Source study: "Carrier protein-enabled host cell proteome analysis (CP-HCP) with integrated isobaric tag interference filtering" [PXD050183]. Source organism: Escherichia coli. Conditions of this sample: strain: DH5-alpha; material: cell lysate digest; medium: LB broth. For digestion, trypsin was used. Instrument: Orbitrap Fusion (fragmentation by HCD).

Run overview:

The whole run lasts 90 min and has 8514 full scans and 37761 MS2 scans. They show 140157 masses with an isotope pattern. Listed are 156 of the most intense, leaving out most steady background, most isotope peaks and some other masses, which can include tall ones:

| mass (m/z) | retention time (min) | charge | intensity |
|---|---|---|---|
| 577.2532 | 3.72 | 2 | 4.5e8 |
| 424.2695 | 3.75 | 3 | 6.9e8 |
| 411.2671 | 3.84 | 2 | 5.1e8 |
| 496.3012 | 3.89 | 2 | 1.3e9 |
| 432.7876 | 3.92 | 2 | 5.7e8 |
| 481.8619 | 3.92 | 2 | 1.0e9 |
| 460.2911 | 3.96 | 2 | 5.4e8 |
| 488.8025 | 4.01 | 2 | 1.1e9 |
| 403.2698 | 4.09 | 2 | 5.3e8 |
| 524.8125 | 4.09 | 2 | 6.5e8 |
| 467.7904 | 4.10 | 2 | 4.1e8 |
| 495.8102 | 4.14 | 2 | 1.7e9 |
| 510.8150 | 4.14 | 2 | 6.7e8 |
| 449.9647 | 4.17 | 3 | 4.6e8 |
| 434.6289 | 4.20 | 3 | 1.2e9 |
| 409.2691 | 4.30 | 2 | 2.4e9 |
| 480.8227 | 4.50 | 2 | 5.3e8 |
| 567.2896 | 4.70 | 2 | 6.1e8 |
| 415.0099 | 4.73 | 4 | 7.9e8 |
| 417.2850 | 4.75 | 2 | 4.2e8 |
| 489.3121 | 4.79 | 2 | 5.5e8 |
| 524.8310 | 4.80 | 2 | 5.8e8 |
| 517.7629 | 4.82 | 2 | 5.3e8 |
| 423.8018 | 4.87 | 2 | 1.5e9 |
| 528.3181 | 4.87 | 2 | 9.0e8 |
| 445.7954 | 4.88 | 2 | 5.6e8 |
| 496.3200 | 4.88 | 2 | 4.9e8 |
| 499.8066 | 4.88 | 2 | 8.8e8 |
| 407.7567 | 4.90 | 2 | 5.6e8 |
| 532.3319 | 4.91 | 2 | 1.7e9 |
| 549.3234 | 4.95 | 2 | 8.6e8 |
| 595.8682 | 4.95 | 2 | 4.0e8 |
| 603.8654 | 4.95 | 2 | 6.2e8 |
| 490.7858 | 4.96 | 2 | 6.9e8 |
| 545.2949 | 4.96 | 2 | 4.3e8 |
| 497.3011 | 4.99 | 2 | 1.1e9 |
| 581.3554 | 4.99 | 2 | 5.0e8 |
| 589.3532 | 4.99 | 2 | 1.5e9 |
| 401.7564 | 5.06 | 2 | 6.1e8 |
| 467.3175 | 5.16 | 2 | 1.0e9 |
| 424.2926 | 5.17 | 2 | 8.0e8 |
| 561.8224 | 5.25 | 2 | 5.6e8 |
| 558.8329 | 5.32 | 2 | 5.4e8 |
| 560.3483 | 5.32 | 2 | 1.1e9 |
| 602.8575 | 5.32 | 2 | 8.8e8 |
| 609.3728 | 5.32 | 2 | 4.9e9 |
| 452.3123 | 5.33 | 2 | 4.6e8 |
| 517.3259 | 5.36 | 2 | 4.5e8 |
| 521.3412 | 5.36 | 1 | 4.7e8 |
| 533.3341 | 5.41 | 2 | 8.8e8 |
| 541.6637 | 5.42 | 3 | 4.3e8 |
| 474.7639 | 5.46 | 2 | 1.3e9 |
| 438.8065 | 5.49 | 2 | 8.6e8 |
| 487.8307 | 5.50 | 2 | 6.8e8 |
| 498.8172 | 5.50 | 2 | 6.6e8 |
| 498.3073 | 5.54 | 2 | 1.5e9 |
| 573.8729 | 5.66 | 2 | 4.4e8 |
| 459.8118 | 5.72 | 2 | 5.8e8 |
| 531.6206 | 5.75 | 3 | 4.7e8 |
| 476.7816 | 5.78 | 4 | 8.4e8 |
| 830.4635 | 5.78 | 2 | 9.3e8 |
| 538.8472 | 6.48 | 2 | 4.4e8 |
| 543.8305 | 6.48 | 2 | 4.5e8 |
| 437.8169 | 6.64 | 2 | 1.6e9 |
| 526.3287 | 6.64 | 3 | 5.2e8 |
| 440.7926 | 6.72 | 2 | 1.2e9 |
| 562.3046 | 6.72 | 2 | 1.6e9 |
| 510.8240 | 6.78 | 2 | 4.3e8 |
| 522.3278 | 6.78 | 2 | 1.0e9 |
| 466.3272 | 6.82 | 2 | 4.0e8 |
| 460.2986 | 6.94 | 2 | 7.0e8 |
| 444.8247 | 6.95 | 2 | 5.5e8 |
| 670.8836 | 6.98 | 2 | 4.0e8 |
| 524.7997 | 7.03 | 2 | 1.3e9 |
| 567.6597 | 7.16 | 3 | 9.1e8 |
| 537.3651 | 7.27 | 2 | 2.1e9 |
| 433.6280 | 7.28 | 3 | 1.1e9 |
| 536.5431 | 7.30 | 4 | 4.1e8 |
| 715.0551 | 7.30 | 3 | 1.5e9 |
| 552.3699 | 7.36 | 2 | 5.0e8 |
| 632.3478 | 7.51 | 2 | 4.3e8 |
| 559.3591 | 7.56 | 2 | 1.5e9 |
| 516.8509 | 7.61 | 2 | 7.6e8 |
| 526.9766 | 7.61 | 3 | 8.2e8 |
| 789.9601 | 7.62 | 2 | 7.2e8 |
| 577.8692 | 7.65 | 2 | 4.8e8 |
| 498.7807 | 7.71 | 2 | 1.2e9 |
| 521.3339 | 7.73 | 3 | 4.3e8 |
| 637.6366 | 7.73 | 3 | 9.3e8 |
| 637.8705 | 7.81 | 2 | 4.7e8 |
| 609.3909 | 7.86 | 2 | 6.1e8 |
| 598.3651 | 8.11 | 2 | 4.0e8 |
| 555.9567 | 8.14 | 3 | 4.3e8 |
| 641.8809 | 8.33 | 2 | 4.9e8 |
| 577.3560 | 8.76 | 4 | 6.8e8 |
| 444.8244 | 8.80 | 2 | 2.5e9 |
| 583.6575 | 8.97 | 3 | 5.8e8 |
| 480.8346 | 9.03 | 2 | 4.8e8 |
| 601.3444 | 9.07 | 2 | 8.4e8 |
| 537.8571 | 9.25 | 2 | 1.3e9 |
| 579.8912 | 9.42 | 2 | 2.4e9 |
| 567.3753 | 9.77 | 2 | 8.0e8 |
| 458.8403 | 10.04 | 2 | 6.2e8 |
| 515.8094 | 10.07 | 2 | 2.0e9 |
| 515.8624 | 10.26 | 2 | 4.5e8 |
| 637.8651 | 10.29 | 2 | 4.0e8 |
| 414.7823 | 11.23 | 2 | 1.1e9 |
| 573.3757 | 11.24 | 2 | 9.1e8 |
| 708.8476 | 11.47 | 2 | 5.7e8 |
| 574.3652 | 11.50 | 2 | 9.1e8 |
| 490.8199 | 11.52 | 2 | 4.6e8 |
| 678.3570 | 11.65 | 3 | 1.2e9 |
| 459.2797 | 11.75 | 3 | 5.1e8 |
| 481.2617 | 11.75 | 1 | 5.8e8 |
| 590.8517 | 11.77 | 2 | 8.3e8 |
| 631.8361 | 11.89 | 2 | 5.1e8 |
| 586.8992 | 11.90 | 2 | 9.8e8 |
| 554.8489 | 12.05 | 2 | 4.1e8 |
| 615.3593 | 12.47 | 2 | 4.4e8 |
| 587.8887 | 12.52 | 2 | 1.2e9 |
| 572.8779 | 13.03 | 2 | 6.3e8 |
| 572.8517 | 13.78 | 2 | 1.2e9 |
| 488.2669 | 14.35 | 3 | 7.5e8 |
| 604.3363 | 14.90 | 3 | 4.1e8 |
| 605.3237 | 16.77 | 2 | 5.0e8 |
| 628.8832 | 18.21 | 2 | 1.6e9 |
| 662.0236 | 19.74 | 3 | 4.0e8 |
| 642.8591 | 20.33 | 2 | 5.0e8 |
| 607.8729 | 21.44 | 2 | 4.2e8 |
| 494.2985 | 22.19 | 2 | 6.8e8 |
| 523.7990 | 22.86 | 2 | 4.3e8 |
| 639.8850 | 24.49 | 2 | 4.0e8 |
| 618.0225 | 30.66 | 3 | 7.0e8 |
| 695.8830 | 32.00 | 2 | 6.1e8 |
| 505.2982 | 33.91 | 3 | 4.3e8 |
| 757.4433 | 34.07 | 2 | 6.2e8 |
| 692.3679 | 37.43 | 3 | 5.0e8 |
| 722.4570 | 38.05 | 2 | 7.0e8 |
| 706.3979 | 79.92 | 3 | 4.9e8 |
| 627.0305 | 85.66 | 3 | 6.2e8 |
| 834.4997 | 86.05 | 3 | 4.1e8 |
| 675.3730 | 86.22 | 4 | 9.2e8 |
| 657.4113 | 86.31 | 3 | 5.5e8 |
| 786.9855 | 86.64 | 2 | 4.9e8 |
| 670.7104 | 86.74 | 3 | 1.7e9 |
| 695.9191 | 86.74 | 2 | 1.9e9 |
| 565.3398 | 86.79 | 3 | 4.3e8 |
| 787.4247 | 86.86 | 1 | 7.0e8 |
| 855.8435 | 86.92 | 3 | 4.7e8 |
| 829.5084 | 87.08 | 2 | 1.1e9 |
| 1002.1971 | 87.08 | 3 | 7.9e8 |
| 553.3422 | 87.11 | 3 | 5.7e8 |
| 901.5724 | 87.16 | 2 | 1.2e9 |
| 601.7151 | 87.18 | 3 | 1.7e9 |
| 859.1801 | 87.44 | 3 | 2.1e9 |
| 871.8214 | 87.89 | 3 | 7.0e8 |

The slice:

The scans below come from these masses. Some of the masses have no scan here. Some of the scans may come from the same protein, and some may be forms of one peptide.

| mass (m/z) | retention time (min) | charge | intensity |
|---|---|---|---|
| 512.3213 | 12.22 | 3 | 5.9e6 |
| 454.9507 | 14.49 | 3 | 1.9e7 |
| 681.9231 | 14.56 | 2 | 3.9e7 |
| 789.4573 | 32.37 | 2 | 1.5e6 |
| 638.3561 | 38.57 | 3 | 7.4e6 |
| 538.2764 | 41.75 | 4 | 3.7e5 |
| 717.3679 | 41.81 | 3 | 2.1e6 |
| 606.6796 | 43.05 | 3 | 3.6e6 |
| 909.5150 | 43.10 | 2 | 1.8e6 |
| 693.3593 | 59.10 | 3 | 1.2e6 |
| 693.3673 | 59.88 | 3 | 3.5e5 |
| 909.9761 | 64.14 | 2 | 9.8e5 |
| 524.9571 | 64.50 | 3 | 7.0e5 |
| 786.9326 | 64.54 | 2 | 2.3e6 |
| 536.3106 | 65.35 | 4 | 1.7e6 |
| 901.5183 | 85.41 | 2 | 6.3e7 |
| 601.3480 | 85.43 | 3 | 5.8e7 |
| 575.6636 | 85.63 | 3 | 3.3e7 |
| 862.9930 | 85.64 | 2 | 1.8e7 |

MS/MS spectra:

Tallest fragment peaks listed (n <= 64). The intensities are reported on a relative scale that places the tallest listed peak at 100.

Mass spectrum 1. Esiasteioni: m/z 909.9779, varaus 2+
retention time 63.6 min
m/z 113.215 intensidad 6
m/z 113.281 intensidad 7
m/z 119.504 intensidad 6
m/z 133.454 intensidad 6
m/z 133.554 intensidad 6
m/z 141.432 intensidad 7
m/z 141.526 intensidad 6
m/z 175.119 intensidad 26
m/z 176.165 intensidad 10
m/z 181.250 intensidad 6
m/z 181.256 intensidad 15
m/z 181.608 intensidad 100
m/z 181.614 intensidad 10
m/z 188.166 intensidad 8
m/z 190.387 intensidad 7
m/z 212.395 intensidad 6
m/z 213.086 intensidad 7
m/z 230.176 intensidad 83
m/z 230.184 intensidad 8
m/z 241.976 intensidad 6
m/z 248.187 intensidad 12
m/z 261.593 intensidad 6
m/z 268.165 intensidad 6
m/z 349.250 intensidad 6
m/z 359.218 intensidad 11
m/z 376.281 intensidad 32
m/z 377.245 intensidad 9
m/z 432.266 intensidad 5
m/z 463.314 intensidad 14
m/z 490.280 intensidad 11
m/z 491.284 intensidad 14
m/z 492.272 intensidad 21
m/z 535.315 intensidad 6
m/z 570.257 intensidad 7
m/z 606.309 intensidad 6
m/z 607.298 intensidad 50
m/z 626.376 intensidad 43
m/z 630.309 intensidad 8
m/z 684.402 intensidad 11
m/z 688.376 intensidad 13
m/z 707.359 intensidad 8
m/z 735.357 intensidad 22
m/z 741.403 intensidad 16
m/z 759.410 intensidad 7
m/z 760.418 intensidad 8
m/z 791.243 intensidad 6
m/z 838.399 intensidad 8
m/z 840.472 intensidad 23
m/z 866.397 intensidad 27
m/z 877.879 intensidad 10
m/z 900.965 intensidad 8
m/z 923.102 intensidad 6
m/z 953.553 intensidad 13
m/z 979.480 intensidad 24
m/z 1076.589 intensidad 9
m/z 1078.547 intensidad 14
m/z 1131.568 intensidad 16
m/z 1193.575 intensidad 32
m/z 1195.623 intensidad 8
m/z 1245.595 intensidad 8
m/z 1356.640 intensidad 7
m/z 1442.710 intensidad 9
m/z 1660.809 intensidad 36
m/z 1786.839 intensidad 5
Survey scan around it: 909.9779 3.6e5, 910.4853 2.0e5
Call: (+229.16)-FDDQMLVDYSK(+229.16)
Confidence in the match: 0.99
Peak annotations: {"349.250": "a1", "376.281": "y1", "377.245": "b1", "463.314": "y2", "492.272": "b2", "607.298": "b3", "626.376": "y3", "707.359": "a4", "735.357": "b4", "741.403": "y4", "838.399": "a5", "840.472": "y5", "866.397": "b5", "900.965": "precursor-H2O²⁺", "953.553": "y6", "979.480": "b6", "1078.547": "b7", "1193.575": "b8", "1195.623": "y8-NH3", "1356.640": "b9", "1442.710": "y10"}

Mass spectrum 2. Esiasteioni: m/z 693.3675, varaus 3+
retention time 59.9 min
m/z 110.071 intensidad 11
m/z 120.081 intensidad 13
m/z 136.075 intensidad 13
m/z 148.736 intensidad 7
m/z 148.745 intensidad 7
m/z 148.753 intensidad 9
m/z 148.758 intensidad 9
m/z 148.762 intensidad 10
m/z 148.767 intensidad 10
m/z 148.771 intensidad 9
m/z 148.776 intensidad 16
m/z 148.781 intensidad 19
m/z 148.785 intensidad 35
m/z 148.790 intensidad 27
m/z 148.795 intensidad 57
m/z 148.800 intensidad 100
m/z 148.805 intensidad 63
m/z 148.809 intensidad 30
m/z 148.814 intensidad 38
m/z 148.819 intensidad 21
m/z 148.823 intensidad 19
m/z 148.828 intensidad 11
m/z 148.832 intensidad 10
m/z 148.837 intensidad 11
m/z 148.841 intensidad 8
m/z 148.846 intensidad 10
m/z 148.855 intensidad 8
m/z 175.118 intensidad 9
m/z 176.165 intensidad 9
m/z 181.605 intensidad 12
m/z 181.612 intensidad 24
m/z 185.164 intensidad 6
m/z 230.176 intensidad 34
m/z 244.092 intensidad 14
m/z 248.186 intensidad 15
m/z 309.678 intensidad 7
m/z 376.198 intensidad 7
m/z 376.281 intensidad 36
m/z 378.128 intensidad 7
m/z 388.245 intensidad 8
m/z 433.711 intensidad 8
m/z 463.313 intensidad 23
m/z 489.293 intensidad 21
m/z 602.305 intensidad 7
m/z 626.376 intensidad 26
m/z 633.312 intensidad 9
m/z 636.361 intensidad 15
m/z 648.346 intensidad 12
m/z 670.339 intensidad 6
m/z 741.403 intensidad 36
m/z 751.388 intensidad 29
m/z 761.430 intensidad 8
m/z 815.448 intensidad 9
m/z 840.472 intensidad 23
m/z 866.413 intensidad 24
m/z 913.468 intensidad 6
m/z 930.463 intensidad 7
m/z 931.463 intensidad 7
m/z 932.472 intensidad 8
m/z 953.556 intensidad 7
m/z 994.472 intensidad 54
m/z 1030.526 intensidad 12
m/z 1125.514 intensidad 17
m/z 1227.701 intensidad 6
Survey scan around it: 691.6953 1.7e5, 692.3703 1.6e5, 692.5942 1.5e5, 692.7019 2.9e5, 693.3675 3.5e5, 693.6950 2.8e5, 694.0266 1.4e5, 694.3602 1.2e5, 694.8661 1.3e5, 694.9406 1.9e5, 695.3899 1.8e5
Compared with scan 1, this peptide measures about 259.14 Da heavier. Shared peaks include that scan's y1, y2, y3, y4, y5 and y6. Shifted by that mass: scan 1's b5 to 1125.514 (b8 here).
Call: (+229.16)-SATFDDQMLVDYSK(+229.16)
Confidence in the match: 0.90
Peak annotations: {"120.081": "immonium F", "136.075": "immonium Y", "376.281": "y1", "388.245": "b2", "463.313": "y2", "489.293": "b3", "626.376": "y3", "636.361": "b4", "741.403": "y4", "751.388": "b5", "840.472": "y5", "866.413": "b6", "953.556": "y6", "994.472": "b7", "1125.514": "b8"}

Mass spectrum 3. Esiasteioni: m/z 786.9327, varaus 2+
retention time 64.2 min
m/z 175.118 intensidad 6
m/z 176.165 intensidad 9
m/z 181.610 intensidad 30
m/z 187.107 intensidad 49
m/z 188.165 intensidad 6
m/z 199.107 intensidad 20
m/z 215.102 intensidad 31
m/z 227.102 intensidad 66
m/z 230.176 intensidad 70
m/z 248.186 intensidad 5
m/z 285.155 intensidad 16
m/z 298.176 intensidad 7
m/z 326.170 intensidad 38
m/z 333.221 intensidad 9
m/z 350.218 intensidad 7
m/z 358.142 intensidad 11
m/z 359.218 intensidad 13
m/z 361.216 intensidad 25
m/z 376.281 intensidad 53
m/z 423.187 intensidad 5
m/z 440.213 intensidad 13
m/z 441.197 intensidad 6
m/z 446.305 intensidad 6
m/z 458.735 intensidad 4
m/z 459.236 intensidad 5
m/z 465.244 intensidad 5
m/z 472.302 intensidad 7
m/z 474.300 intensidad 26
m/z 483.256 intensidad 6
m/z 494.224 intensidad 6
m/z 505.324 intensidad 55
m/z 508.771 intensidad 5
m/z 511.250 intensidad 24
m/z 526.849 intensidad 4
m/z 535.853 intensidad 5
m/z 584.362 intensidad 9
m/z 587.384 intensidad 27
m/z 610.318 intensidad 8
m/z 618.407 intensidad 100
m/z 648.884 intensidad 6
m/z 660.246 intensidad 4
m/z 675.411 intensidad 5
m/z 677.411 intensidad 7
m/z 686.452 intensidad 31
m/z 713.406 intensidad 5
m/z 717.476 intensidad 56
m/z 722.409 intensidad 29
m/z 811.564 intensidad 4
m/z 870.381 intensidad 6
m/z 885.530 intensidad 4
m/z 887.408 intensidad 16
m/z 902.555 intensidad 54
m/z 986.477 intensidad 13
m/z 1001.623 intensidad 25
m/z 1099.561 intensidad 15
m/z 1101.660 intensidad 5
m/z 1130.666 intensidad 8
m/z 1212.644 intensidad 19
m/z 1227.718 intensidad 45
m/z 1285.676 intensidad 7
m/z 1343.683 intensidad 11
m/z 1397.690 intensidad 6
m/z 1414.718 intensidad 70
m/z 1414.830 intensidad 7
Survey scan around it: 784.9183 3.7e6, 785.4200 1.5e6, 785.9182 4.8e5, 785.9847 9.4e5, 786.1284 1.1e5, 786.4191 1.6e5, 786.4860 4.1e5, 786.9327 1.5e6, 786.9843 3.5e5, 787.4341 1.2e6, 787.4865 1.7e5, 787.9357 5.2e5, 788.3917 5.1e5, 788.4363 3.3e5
Call: DVMPEVNAVLEK(+229.16)
Confidence in the match: 0.99
Peak annotations: {"187.107": "a2", "215.102": "b2", "285.155": "int VNA", "326.170": "int PEV", "358.142": "int MPE", "376.281": "y1", "440.213": "int PEVN", "505.324": "y2", "511.250": "int PEVNA", "618.407": "y3", "717.476": "y4", "885.530": "y6-NH3", "902.555": "y6", "1001.623": "y7", "1130.666": "y8", "1227.718": "y9"}

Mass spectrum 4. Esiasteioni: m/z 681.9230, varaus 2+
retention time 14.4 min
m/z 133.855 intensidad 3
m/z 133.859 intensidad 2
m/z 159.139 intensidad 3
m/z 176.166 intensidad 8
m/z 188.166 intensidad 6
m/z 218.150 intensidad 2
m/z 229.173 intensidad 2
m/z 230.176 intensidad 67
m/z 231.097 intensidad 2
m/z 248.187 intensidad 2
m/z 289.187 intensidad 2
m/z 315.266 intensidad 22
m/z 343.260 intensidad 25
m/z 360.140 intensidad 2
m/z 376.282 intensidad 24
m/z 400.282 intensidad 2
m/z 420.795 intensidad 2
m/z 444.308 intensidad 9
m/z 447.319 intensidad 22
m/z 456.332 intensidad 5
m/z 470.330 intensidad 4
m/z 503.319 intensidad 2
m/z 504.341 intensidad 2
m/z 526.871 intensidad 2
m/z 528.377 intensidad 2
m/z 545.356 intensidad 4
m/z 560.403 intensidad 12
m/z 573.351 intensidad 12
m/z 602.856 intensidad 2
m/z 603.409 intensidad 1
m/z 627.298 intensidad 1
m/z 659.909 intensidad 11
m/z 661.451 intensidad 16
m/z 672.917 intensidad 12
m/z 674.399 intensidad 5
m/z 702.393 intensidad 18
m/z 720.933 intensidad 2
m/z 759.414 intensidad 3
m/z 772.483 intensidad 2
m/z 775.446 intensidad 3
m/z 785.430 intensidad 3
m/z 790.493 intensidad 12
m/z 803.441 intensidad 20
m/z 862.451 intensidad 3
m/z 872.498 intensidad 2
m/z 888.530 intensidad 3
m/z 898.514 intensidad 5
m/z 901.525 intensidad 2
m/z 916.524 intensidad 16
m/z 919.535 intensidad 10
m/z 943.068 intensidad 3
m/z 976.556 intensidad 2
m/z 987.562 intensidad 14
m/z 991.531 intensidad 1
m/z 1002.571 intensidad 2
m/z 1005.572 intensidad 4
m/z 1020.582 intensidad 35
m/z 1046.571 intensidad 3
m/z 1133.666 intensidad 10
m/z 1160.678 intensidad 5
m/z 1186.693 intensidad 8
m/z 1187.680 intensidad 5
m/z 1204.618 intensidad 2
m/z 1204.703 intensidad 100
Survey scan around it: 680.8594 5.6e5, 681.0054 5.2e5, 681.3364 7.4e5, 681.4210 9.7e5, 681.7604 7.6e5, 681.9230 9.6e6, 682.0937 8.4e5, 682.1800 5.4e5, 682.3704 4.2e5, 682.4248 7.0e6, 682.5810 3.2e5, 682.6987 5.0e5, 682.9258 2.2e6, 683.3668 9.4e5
Call: (+229.16)-ITEETLAK(+229.16)
Confidence in the match: 0.99
Peak annotations: {"231.097": "int TE", "315.266": "a1", "343.260": "b1", "376.282": "y1", "444.308": "b2", "447.319": "y2", "545.356": "a3", "560.403": "y3", "573.351": "b3", "661.451": "y4", "672.917": "precursor-H2O²⁺", "674.399": "a4", "702.393": "b4", "772.483": "y5-H2O", "775.446": "a5", "785.430": "b5-H2O", "790.493": "y5", "803.441": "b5", "888.530": "a6", "898.514": "b6-H2O", "901.525": "y6-H2O", "916.524": "b6", "919.535": "y6", "987.562": "b7", "1002.571": "y7-H2O", "1020.582": "y7"}

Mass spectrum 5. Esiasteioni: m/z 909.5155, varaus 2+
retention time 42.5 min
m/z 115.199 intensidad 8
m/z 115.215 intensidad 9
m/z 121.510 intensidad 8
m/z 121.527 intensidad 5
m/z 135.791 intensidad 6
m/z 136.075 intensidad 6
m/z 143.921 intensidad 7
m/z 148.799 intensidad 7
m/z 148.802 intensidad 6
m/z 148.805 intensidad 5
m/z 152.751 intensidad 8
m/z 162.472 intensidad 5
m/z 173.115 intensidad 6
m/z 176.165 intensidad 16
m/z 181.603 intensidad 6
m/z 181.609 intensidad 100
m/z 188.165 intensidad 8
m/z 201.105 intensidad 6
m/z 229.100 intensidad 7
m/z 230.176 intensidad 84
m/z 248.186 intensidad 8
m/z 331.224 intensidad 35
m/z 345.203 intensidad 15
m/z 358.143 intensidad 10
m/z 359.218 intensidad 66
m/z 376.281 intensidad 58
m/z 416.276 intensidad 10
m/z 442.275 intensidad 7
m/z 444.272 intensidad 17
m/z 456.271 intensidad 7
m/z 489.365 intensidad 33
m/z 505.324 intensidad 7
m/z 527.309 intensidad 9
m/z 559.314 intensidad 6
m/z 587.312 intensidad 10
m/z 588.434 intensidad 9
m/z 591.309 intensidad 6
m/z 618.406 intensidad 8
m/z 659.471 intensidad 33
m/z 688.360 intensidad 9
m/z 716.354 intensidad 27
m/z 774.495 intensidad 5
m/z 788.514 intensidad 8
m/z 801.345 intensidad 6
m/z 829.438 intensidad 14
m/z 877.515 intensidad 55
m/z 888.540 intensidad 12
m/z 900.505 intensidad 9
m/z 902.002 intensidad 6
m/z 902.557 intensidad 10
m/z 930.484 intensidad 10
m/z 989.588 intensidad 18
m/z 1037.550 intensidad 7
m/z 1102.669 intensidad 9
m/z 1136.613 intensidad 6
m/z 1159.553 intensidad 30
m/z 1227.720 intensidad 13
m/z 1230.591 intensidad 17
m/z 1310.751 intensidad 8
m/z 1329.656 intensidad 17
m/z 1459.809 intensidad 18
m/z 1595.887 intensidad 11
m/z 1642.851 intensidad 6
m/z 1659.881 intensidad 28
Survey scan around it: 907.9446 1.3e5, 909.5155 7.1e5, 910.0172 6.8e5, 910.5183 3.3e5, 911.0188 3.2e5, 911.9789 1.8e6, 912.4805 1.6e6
Against scan 3, this peptide measures about 245.17 Da heavier. Shared peaks include that scan's y1, y2, y3, y6 and y9.
Call: (+229.16)-DVM(+15.99)PEVNAVLEK(+229.16)
Confidence in the match: 0.99
Peak annotations: {"345.203": "b1", "376.281": "y1", "416.276": "a2", "444.272": "b2", "505.324": "y2", "527.309": "b3-CH4SO", "591.309": "b3", "618.406": "y3", "688.360": "b4", "788.514": "y5", "877.515": "precursor-CH4SO²⁺", "900.505": "precursor-H2O²⁺", "902.557": "y6", "1227.720": "y9"}

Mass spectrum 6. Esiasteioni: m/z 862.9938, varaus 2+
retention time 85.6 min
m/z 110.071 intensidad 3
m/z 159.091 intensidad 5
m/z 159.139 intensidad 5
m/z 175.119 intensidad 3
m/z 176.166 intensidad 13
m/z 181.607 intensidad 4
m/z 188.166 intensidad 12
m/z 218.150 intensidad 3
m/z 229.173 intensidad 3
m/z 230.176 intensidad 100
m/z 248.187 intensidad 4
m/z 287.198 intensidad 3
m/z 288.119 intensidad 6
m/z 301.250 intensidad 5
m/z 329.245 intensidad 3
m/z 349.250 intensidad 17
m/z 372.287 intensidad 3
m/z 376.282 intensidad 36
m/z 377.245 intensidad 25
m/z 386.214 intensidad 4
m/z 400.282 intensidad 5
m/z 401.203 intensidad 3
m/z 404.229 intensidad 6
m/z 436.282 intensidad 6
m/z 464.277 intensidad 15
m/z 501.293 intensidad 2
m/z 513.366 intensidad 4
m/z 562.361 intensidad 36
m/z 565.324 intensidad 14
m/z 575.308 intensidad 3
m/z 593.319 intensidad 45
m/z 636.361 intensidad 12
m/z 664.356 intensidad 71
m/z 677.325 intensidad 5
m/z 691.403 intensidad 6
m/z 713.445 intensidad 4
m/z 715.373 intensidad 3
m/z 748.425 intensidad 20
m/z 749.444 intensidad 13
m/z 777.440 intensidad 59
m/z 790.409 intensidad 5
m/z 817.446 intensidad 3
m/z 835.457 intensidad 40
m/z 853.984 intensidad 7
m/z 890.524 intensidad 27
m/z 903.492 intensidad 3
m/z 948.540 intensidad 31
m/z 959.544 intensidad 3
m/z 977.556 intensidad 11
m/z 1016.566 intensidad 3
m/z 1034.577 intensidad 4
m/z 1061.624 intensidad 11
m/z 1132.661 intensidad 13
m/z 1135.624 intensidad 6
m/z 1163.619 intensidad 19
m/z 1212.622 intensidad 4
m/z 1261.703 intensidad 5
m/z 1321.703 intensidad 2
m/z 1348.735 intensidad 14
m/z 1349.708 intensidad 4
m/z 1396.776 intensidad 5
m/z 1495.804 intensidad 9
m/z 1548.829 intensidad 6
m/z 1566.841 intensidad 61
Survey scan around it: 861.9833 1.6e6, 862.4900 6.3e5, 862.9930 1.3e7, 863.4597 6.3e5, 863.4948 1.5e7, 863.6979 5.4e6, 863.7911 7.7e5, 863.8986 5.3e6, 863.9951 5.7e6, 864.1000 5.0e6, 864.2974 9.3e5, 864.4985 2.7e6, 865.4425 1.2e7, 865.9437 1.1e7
Call: (+229.16)-FSEAIISGEWK(+229.16)
Confidence in the match: 0.99
Peak annotations: {"159.091": "immonium W", "288.119": "int SEA", "349.250": "a1", "376.282": "y1", "377.245": "b1", "401.203": "int SEAI", "436.282": "a2", "464.277": "b2", "562.361": "y2", "565.324": "a3", "575.308": "b3-H2O", "593.319": "b3", "636.361": "a4", "664.356": "b4", "691.403": "y3", "748.425": "y4", "749.444": "a5", "777.440": "b5", "817.446": "y5-H2O", "835.457": "y5", "853.984": "precursor-H2O²⁺", "890.524": "b6", "948.540": "y6", "959.544": "b7-H2O", "977.556": "b7", "1016.566": "b8-H2O", "1034.577": "b8", "1061.624": "y7", "1132.661": "y8", "1135.624": "a9", "1163.619": "b9", "1261.703": "y9", "1321.703": "a10", "1348.735": "y10", "1349.708": "b10"}

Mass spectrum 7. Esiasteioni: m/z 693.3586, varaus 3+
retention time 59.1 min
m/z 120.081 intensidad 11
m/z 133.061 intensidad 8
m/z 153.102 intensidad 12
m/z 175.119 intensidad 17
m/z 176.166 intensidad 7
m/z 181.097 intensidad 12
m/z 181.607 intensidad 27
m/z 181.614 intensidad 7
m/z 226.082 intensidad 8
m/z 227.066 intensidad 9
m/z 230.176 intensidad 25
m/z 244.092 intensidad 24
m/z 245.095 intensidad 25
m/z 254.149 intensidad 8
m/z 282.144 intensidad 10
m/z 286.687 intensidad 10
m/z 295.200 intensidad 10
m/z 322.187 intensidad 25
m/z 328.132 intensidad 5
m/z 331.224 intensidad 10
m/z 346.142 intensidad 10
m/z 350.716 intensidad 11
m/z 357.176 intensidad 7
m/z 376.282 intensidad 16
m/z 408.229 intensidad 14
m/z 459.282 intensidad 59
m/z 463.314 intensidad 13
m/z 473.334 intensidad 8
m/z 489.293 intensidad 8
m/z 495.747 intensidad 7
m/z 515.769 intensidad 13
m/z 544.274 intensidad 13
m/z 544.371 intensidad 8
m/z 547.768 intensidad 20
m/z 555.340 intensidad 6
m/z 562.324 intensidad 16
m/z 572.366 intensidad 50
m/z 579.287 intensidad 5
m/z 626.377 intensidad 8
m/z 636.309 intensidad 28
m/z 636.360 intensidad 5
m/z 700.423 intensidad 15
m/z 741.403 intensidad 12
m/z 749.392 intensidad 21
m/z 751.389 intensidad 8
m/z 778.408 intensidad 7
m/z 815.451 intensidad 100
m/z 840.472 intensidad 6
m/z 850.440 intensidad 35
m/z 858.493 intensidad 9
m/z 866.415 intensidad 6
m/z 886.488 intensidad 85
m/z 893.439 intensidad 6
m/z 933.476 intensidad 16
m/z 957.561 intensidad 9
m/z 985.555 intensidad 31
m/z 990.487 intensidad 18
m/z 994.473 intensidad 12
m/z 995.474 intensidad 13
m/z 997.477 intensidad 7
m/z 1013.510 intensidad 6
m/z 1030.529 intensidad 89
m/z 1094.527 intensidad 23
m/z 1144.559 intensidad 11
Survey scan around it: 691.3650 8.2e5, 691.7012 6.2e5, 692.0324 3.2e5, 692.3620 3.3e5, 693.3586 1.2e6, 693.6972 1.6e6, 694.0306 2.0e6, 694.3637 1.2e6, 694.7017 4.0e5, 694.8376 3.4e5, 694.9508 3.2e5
The same precursor as scan 2. Shared peaks include scan 2's b5, b6, b7, y1, y2, y3, y4 and y5.
Call: (+229.16)-SATFDDQMLVDYSK(+229.16)
Confidence in the match: 0.90
Peak annotations: {"120.081": "immonium F", "376.282": "y1", "463.314": "y2", "489.293": "b3", "626.377": "y3", "636.360": "b4", "741.403": "y4", "751.389": "b5", "840.472": "y5", "866.415": "b6", "994.473": "b7", "995.474": "b7 iso1"}

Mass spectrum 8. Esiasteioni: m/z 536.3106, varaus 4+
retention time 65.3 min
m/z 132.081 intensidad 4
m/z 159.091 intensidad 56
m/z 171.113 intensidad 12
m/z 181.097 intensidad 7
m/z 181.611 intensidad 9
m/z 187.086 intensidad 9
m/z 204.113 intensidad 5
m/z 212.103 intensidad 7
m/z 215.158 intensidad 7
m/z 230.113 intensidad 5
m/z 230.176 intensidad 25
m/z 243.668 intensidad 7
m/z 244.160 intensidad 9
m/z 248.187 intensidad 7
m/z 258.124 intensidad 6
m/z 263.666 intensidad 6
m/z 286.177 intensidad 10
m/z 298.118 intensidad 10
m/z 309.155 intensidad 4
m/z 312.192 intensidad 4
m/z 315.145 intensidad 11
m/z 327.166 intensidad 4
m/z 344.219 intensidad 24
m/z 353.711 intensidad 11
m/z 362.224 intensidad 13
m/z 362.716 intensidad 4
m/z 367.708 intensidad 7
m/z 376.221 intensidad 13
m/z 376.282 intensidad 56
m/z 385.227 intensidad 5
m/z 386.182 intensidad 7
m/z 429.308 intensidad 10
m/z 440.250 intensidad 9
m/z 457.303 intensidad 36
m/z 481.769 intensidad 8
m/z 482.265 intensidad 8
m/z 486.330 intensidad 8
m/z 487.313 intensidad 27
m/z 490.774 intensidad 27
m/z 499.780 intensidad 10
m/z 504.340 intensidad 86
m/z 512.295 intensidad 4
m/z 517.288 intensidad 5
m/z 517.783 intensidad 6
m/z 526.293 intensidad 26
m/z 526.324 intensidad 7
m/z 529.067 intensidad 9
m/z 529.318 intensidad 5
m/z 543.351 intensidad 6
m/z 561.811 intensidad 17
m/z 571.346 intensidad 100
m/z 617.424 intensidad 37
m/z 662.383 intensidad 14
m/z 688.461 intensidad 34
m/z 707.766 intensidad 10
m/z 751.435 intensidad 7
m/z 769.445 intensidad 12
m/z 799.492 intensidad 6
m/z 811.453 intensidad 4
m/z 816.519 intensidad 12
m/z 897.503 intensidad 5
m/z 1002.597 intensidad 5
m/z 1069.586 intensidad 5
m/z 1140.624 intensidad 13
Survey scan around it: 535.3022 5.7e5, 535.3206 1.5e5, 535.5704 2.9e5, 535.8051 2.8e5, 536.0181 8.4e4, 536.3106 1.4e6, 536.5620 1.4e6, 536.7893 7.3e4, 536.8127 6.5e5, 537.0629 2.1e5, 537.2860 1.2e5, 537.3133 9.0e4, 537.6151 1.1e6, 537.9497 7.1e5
Call: (+229.16)-NINPTQTAAWQALQK(+229.16)
Confidence in the match: 0.99
Peak annotations: {"159.091": "immonium W", "212.103": "int NP", "230.113": "int TQ", "244.160": "y2-NH3²⁺", "258.124": "int AW", "309.155": "int PTQ-H2O", "315.145": "int WQ", "327.166": "int PTQ", "344.219": "b1", "376.282": "y1", "386.182": "int AWQ", "429.308": "a2", "457.303": "b2", "486.330": "y2-H2O", "487.313": "y2-NH3", "504.340": "y2", "543.351": "a3", "571.346": "b3", "617.424": "y3", "688.461": "y4", "751.435": "b5-H2O", "769.445": "b5", "799.492": "y5-NH3", "816.519": "y5", "897.503": "b6", "1002.597": "y6", "1069.586": "b8", "1140.624": "b9"}

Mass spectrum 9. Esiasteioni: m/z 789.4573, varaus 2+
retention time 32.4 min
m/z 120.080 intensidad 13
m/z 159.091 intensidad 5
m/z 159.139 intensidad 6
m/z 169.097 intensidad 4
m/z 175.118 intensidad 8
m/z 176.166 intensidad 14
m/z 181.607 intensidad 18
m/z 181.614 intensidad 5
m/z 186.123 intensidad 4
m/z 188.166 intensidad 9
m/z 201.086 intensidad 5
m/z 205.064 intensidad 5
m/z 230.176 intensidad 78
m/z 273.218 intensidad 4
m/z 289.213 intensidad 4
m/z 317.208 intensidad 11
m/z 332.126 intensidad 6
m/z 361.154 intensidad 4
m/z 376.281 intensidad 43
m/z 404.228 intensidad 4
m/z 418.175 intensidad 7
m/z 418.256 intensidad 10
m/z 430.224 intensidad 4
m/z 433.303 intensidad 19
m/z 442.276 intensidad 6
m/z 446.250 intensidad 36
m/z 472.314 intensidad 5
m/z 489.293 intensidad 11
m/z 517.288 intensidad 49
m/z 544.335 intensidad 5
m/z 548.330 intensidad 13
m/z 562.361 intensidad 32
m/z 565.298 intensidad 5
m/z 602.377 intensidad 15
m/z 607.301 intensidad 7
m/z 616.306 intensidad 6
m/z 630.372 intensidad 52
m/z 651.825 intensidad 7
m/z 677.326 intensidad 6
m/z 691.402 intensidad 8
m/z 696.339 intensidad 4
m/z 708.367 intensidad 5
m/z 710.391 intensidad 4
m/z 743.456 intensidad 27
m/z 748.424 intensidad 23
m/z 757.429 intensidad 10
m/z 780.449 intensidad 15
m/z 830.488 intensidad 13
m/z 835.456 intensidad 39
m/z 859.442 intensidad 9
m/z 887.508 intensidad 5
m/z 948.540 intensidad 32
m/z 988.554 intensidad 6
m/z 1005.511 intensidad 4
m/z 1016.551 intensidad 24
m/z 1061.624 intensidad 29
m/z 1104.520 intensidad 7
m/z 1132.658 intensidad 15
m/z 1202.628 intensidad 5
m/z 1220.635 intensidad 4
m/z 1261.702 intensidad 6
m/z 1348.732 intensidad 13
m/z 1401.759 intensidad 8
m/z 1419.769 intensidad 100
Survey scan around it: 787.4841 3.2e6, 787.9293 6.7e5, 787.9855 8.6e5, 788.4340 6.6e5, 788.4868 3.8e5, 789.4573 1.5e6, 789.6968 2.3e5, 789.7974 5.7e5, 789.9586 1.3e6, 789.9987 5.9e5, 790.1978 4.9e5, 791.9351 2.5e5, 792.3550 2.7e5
Compared with scan 6, the neutral mass is about 147.07 Da lighter. Recurring here: scan 6's y2, y3, y4, y5, y6, y7, y8 and y9. Moved by the same mass: scan 6's b2 to 317.208 (b1 here), b3 to 446.250 (b2 here), b4 to 517.288 (b3 here), b5 to 630.372 (b4 here), b6 to 743.456 (b5 here).
Call: (+229.16)-SEAIISGEWK(+229.16)
Confidence in the match: 0.99
Peak annotations: {"159.091": "immonium W", "201.086": "int EA", "289.213": "a1", "317.208": "b1", "376.281": "y1", "418.256": "a2", "446.250": "b2", "489.293": "a3", "517.288": "b3", "562.361": "y2", "602.377": "a4", "630.372": "b4", "691.402": "y3", "743.456": "b5", "748.424": "y4", "780.449": "precursor-H2O²⁺", "830.488": "b6", "835.456": "y5", "887.508": "b7", "948.540": "y6", "988.554": "a8", "1016.551": "b8", "1061.624": "y7", "1132.658": "y8", "1202.628": "b9", "1261.702": "y9"}

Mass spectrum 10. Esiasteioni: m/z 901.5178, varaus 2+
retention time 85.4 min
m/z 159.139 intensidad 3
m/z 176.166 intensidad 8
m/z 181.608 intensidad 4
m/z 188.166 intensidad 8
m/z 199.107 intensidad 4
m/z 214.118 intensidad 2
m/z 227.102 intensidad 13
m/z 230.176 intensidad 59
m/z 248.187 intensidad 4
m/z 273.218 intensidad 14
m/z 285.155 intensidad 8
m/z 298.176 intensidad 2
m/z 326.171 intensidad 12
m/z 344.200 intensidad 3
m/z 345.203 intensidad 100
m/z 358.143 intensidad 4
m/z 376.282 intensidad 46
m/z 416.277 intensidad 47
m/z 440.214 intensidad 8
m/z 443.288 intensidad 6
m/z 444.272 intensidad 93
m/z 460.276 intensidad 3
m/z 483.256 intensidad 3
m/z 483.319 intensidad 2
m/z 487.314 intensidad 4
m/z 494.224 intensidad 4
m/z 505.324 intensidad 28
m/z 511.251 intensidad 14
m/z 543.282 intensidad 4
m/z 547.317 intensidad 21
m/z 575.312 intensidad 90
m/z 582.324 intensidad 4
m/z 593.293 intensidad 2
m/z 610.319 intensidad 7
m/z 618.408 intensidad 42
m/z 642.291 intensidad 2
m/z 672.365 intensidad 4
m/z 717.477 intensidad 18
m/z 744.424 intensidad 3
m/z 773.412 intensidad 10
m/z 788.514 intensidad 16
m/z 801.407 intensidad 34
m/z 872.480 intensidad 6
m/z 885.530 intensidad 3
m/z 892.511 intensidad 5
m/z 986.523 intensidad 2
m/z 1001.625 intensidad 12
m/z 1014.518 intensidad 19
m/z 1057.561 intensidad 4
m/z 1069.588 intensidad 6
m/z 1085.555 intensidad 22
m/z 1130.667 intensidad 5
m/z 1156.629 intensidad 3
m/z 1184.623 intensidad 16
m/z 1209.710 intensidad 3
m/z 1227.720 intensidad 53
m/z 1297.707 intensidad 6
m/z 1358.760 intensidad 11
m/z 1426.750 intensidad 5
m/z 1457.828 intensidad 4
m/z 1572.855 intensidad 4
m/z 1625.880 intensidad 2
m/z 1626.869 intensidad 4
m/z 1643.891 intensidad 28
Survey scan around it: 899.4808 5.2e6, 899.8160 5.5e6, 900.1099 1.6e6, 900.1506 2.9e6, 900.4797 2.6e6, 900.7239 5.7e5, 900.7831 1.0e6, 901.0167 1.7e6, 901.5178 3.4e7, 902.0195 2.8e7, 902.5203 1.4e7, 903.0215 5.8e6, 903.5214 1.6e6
Against scan 3, this peptide measures about 229.17 Da heavier. The peaks in common include that scan's y1, y2, y3, y4, y7, y8 and y9. Moved by the same mass: that scan's b2 to 444.272.
Call: (+229.16)-DVMPEVNAVLEK(+229.16)
Confidence in the match: 0.99
Peak annotations: {"199.107": "int PE-CO", "214.118": "int VN", "227.102": "int PE", "285.155": "int VNA", "326.171": "int PEV", "345.203": "b1", "358.143": "int MPE", "376.282": "y1", "416.277": "a2", "440.214": "int PEVN", "444.272": "b2", "487.314": "y2-H2O", "505.324": "y2", "511.251": "int PEVNA", "547.317": "a3", "575.312": "b3", "610.319": "int PEVNAV", "618.408": "y3", "672.365": "b4", "717.477": "y4", "773.412": "a5", "788.514": "y5", "801.407": "b5", "885.530": "y6-NH3", "892.511": "precursor-H2O²⁺", "986.523": "a7", "1001.625": "y7", "1014.518": "b7", "1057.561": "a8", "1085.555": "b8", "1130.667": "y8", "1156.629": "a9", "1184.623": "b9", "1209.710": "y9-H2O", "1227.720": "y9", "1297.707": "b10", "1358.760": "y10", "1426.750": "b11", "1457.828": "y11"}

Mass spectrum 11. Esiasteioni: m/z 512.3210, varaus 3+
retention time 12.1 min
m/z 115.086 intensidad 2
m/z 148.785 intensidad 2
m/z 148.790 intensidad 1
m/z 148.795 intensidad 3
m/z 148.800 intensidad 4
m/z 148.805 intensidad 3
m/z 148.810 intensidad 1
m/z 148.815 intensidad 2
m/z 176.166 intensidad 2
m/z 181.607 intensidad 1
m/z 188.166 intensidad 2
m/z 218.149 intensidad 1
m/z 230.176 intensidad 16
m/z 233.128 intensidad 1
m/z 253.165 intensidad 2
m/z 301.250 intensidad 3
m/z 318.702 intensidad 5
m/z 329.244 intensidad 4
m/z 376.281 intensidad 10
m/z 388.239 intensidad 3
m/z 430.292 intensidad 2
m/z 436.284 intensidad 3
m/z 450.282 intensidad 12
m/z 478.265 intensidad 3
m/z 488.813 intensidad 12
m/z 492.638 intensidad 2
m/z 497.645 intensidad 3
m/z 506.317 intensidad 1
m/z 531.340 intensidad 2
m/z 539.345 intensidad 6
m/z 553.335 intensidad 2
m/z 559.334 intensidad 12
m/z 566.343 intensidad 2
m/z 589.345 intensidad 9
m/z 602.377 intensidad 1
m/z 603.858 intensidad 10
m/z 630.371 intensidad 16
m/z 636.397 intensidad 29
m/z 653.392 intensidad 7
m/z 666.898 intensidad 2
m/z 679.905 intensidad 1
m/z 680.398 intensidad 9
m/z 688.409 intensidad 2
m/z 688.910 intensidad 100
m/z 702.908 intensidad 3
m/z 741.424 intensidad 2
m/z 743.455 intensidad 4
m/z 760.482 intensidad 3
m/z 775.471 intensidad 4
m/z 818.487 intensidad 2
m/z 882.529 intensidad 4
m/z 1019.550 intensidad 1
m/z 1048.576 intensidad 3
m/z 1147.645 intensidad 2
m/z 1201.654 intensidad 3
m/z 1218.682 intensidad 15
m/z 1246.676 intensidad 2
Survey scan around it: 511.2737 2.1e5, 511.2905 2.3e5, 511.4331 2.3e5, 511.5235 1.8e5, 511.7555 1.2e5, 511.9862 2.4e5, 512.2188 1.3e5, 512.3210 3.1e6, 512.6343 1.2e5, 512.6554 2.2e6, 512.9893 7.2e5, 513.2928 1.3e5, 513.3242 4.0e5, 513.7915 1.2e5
Call: (+229.16)-VTEALRPYK(+229.16)
Confidence in the match: 0.99
Peak annotations: {"301.250": "a1", "318.702": "y3²⁺", "329.244": "b1", "376.281": "y1", "388.239": "y4-NH3²⁺", "430.292": "b2", "450.282": "b6²⁺", "488.813": "y6²⁺", "506.317": "precursor-H2O³⁺", "531.340": "a3", "539.345": "y2", "553.335": "y7²⁺", "559.334": "b3", "602.377": "a4", "603.858": "y8²⁺", "630.371": "b4", "636.397": "y3", "743.455": "b5", "775.471": "y4-NH3", "882.529": "b6-NH3"}

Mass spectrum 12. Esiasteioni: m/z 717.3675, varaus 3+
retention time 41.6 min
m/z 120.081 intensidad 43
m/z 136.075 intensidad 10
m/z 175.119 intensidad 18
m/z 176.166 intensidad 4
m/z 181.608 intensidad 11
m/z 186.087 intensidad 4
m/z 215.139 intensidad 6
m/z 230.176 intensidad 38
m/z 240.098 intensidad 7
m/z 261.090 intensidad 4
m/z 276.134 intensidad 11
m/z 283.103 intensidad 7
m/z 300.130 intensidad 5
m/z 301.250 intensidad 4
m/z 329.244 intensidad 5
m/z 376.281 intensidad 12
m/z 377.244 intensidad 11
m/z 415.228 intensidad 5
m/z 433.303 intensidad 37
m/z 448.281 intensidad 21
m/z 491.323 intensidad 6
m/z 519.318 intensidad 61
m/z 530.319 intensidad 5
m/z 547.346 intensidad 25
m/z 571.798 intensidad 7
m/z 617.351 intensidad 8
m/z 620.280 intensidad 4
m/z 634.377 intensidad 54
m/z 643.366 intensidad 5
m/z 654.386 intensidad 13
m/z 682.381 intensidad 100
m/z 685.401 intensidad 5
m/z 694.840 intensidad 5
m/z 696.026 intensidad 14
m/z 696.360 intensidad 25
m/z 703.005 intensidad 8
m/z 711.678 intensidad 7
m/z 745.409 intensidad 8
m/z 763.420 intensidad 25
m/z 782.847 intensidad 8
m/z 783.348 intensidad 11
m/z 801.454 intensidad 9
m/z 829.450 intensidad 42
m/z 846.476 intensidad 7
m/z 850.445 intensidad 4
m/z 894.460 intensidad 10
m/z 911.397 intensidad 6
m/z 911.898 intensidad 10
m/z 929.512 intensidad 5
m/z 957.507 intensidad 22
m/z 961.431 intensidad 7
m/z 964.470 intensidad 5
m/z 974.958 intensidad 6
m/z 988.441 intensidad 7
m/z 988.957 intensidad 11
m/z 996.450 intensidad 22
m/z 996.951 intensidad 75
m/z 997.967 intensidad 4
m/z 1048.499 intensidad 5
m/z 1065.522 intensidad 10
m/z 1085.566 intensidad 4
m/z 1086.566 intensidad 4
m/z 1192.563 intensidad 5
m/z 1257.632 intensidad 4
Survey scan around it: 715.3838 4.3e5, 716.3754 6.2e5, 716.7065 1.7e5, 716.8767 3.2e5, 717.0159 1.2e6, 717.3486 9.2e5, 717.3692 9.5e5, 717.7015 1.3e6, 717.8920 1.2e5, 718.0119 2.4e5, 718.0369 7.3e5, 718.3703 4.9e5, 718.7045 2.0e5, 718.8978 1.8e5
Call: (+229.16)-FAAYFQQGNMESNGK(+229.16)
Confidence in the match: 0.99
Peak annotations: {"120.081": "immonium F", "136.075": "immonium Y", "186.087": "int QG", "261.090": "int ME", "276.134": "int FQ", "300.130": "int QGN", "376.281": "y1", "377.244": "b1", "433.303": "y2", "448.281": "b2", "491.323": "a3", "519.318": "b3", "530.319": "y3-NH3", "547.346": "y3", "617.351": "y4-NH3", "634.377": "y4", "654.386": "a4", "682.381": "b4", "745.409": "y5-H2O", "763.420": "y5", "801.454": "a5", "829.450": "b5", "894.460": "y6", "929.512": "a6", "957.507": "b6", "1048.499": "y8-NH3", "1065.522": "y8", "1085.566": "b7", "1086.566": "b7 iso1"}

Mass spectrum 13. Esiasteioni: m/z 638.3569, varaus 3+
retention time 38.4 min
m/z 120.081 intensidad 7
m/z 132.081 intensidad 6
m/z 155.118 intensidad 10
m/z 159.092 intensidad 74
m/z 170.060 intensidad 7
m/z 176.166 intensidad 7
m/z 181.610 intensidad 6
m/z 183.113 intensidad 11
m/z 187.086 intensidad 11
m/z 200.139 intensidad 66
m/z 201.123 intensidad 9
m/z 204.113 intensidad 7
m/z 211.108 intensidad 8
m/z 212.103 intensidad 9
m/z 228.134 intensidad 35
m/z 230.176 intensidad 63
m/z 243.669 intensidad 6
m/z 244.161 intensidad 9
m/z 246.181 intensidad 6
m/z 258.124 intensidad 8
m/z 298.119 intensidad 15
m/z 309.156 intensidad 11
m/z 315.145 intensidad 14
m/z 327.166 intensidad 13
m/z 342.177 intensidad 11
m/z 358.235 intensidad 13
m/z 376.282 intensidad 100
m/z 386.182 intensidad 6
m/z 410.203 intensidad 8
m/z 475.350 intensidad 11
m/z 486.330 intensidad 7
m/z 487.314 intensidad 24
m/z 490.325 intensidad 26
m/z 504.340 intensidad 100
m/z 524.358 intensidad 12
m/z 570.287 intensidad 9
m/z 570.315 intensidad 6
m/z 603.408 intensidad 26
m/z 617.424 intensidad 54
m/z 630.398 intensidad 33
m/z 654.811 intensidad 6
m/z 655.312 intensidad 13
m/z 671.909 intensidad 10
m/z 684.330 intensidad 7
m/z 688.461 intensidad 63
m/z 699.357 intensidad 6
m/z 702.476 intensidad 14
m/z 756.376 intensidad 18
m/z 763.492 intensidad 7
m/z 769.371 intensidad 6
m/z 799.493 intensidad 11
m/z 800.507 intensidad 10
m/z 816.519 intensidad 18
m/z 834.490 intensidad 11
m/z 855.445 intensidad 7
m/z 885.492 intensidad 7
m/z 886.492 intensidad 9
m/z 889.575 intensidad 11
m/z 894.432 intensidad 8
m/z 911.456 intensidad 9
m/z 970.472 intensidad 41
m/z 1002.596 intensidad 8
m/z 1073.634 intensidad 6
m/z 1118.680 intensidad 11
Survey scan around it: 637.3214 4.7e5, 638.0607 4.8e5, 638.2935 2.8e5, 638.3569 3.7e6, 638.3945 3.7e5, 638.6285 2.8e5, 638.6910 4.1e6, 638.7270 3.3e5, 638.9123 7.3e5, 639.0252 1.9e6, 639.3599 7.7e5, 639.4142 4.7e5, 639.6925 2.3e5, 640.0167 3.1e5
Compared with scan 8, the neutral mass is about 229.16 Da lighter. Shared peaks include that scan's y1, y2, y3, y4, y5 and y6. Moved by the same mass: scan 8's b2 to 228.134, b3 to 342.177, b9 to 911.456.
Call: NINPTQTAAWQALQK(+229.16)
Confidence in the match: 0.99
Peak annotations: {"159.092": "immonium W", "200.139": "a2", "211.108": "b2-NH3", "212.103": "int NP", "228.134": "b2", "244.161": "y2-NH3²⁺", "258.124": "int AW", "309.156": "int PTQ-H2O", "315.145": "int WQ", "327.166": "int PTQ", "342.177": "b3", "376.282": "y1", "386.182": "int AWQ", "487.314": "y2-NH3", "504.340": "y2", "570.287": "int PTQTAA", "617.424": "y3", "688.461": "y4", "769.371": "b7", "799.493": "y5-NH3", "816.519": "y5", "894.432": "b9-NH3", "911.456": "b9", "1002.596": "y6", "1073.634": "y7"}

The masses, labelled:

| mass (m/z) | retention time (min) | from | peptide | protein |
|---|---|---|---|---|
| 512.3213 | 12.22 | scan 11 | (+229.16)-VTEALRPYK(+229.16) | pgi |
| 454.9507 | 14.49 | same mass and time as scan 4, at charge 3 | (+229.16)-ITEETLAK(+229.16) | pgi |
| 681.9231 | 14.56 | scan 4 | (+229.16)-ITEETLAK(+229.16) | pgi |
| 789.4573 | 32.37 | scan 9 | (+229.16)-SEAIISGEWK(+229.16) | pgi |
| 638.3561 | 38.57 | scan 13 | NINPTQTAAWQALQK(+229.16) | pgi |
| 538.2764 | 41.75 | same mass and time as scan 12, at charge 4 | (+229.16)-FAAYFQQGNMESNGK(+229.16) | pgi |
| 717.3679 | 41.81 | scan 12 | (+229.16)-FAAYFQQGNMESNGK(+229.16) | pgi |
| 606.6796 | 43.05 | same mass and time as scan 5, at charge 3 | (+229.16)-DVM(+15.99)PEVNAVLEK(+229.16) | pgi |
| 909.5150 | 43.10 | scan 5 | (+229.16)-DVM(+15.99)PEVNAVLEK(+229.16) | pgi |
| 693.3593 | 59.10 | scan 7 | (+229.16)-SATFDDQMLVDYSK(+229.16) | pgi |
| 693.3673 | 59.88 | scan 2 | (+229.16)-SATFDDQMLVDYSK(+229.16) | pgi |
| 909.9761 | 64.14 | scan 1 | (+229.16)-FDDQMLVDYSK(+229.16) | pgi |
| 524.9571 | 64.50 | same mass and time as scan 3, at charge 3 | DVMPEVNAVLEK(+229.16) | pgi |
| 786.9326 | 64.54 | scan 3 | DVMPEVNAVLEK(+229.16) | pgi |
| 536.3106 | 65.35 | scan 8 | (+229.16)-NINPTQTAAWQALQK(+229.16) | pgi |
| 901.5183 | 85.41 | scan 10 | (+229.16)-DVMPEVNAVLEK(+229.16) | pgi |
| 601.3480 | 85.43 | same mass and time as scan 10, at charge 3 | (+229.16)-DVMPEVNAVLEK(+229.16) | pgi |
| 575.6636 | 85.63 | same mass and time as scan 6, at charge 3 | (+229.16)-FSEAIISGEWK(+229.16) | pgi |
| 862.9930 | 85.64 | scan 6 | (+229.16)-FSEAIISGEWK(+229.16) | pgi |

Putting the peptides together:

- Scans 1, 2, 3, 4, 5, 6, 7, 8, 9, 10, 11, 12 and 13: 9 peptides of Glucose-6-phosphate isomerase (pgi, P0A6T2). These scans cover residues 3-17, 42-55, 58-65, 115-126, 130-140, 165-173 and 345-359 of its 549 residues.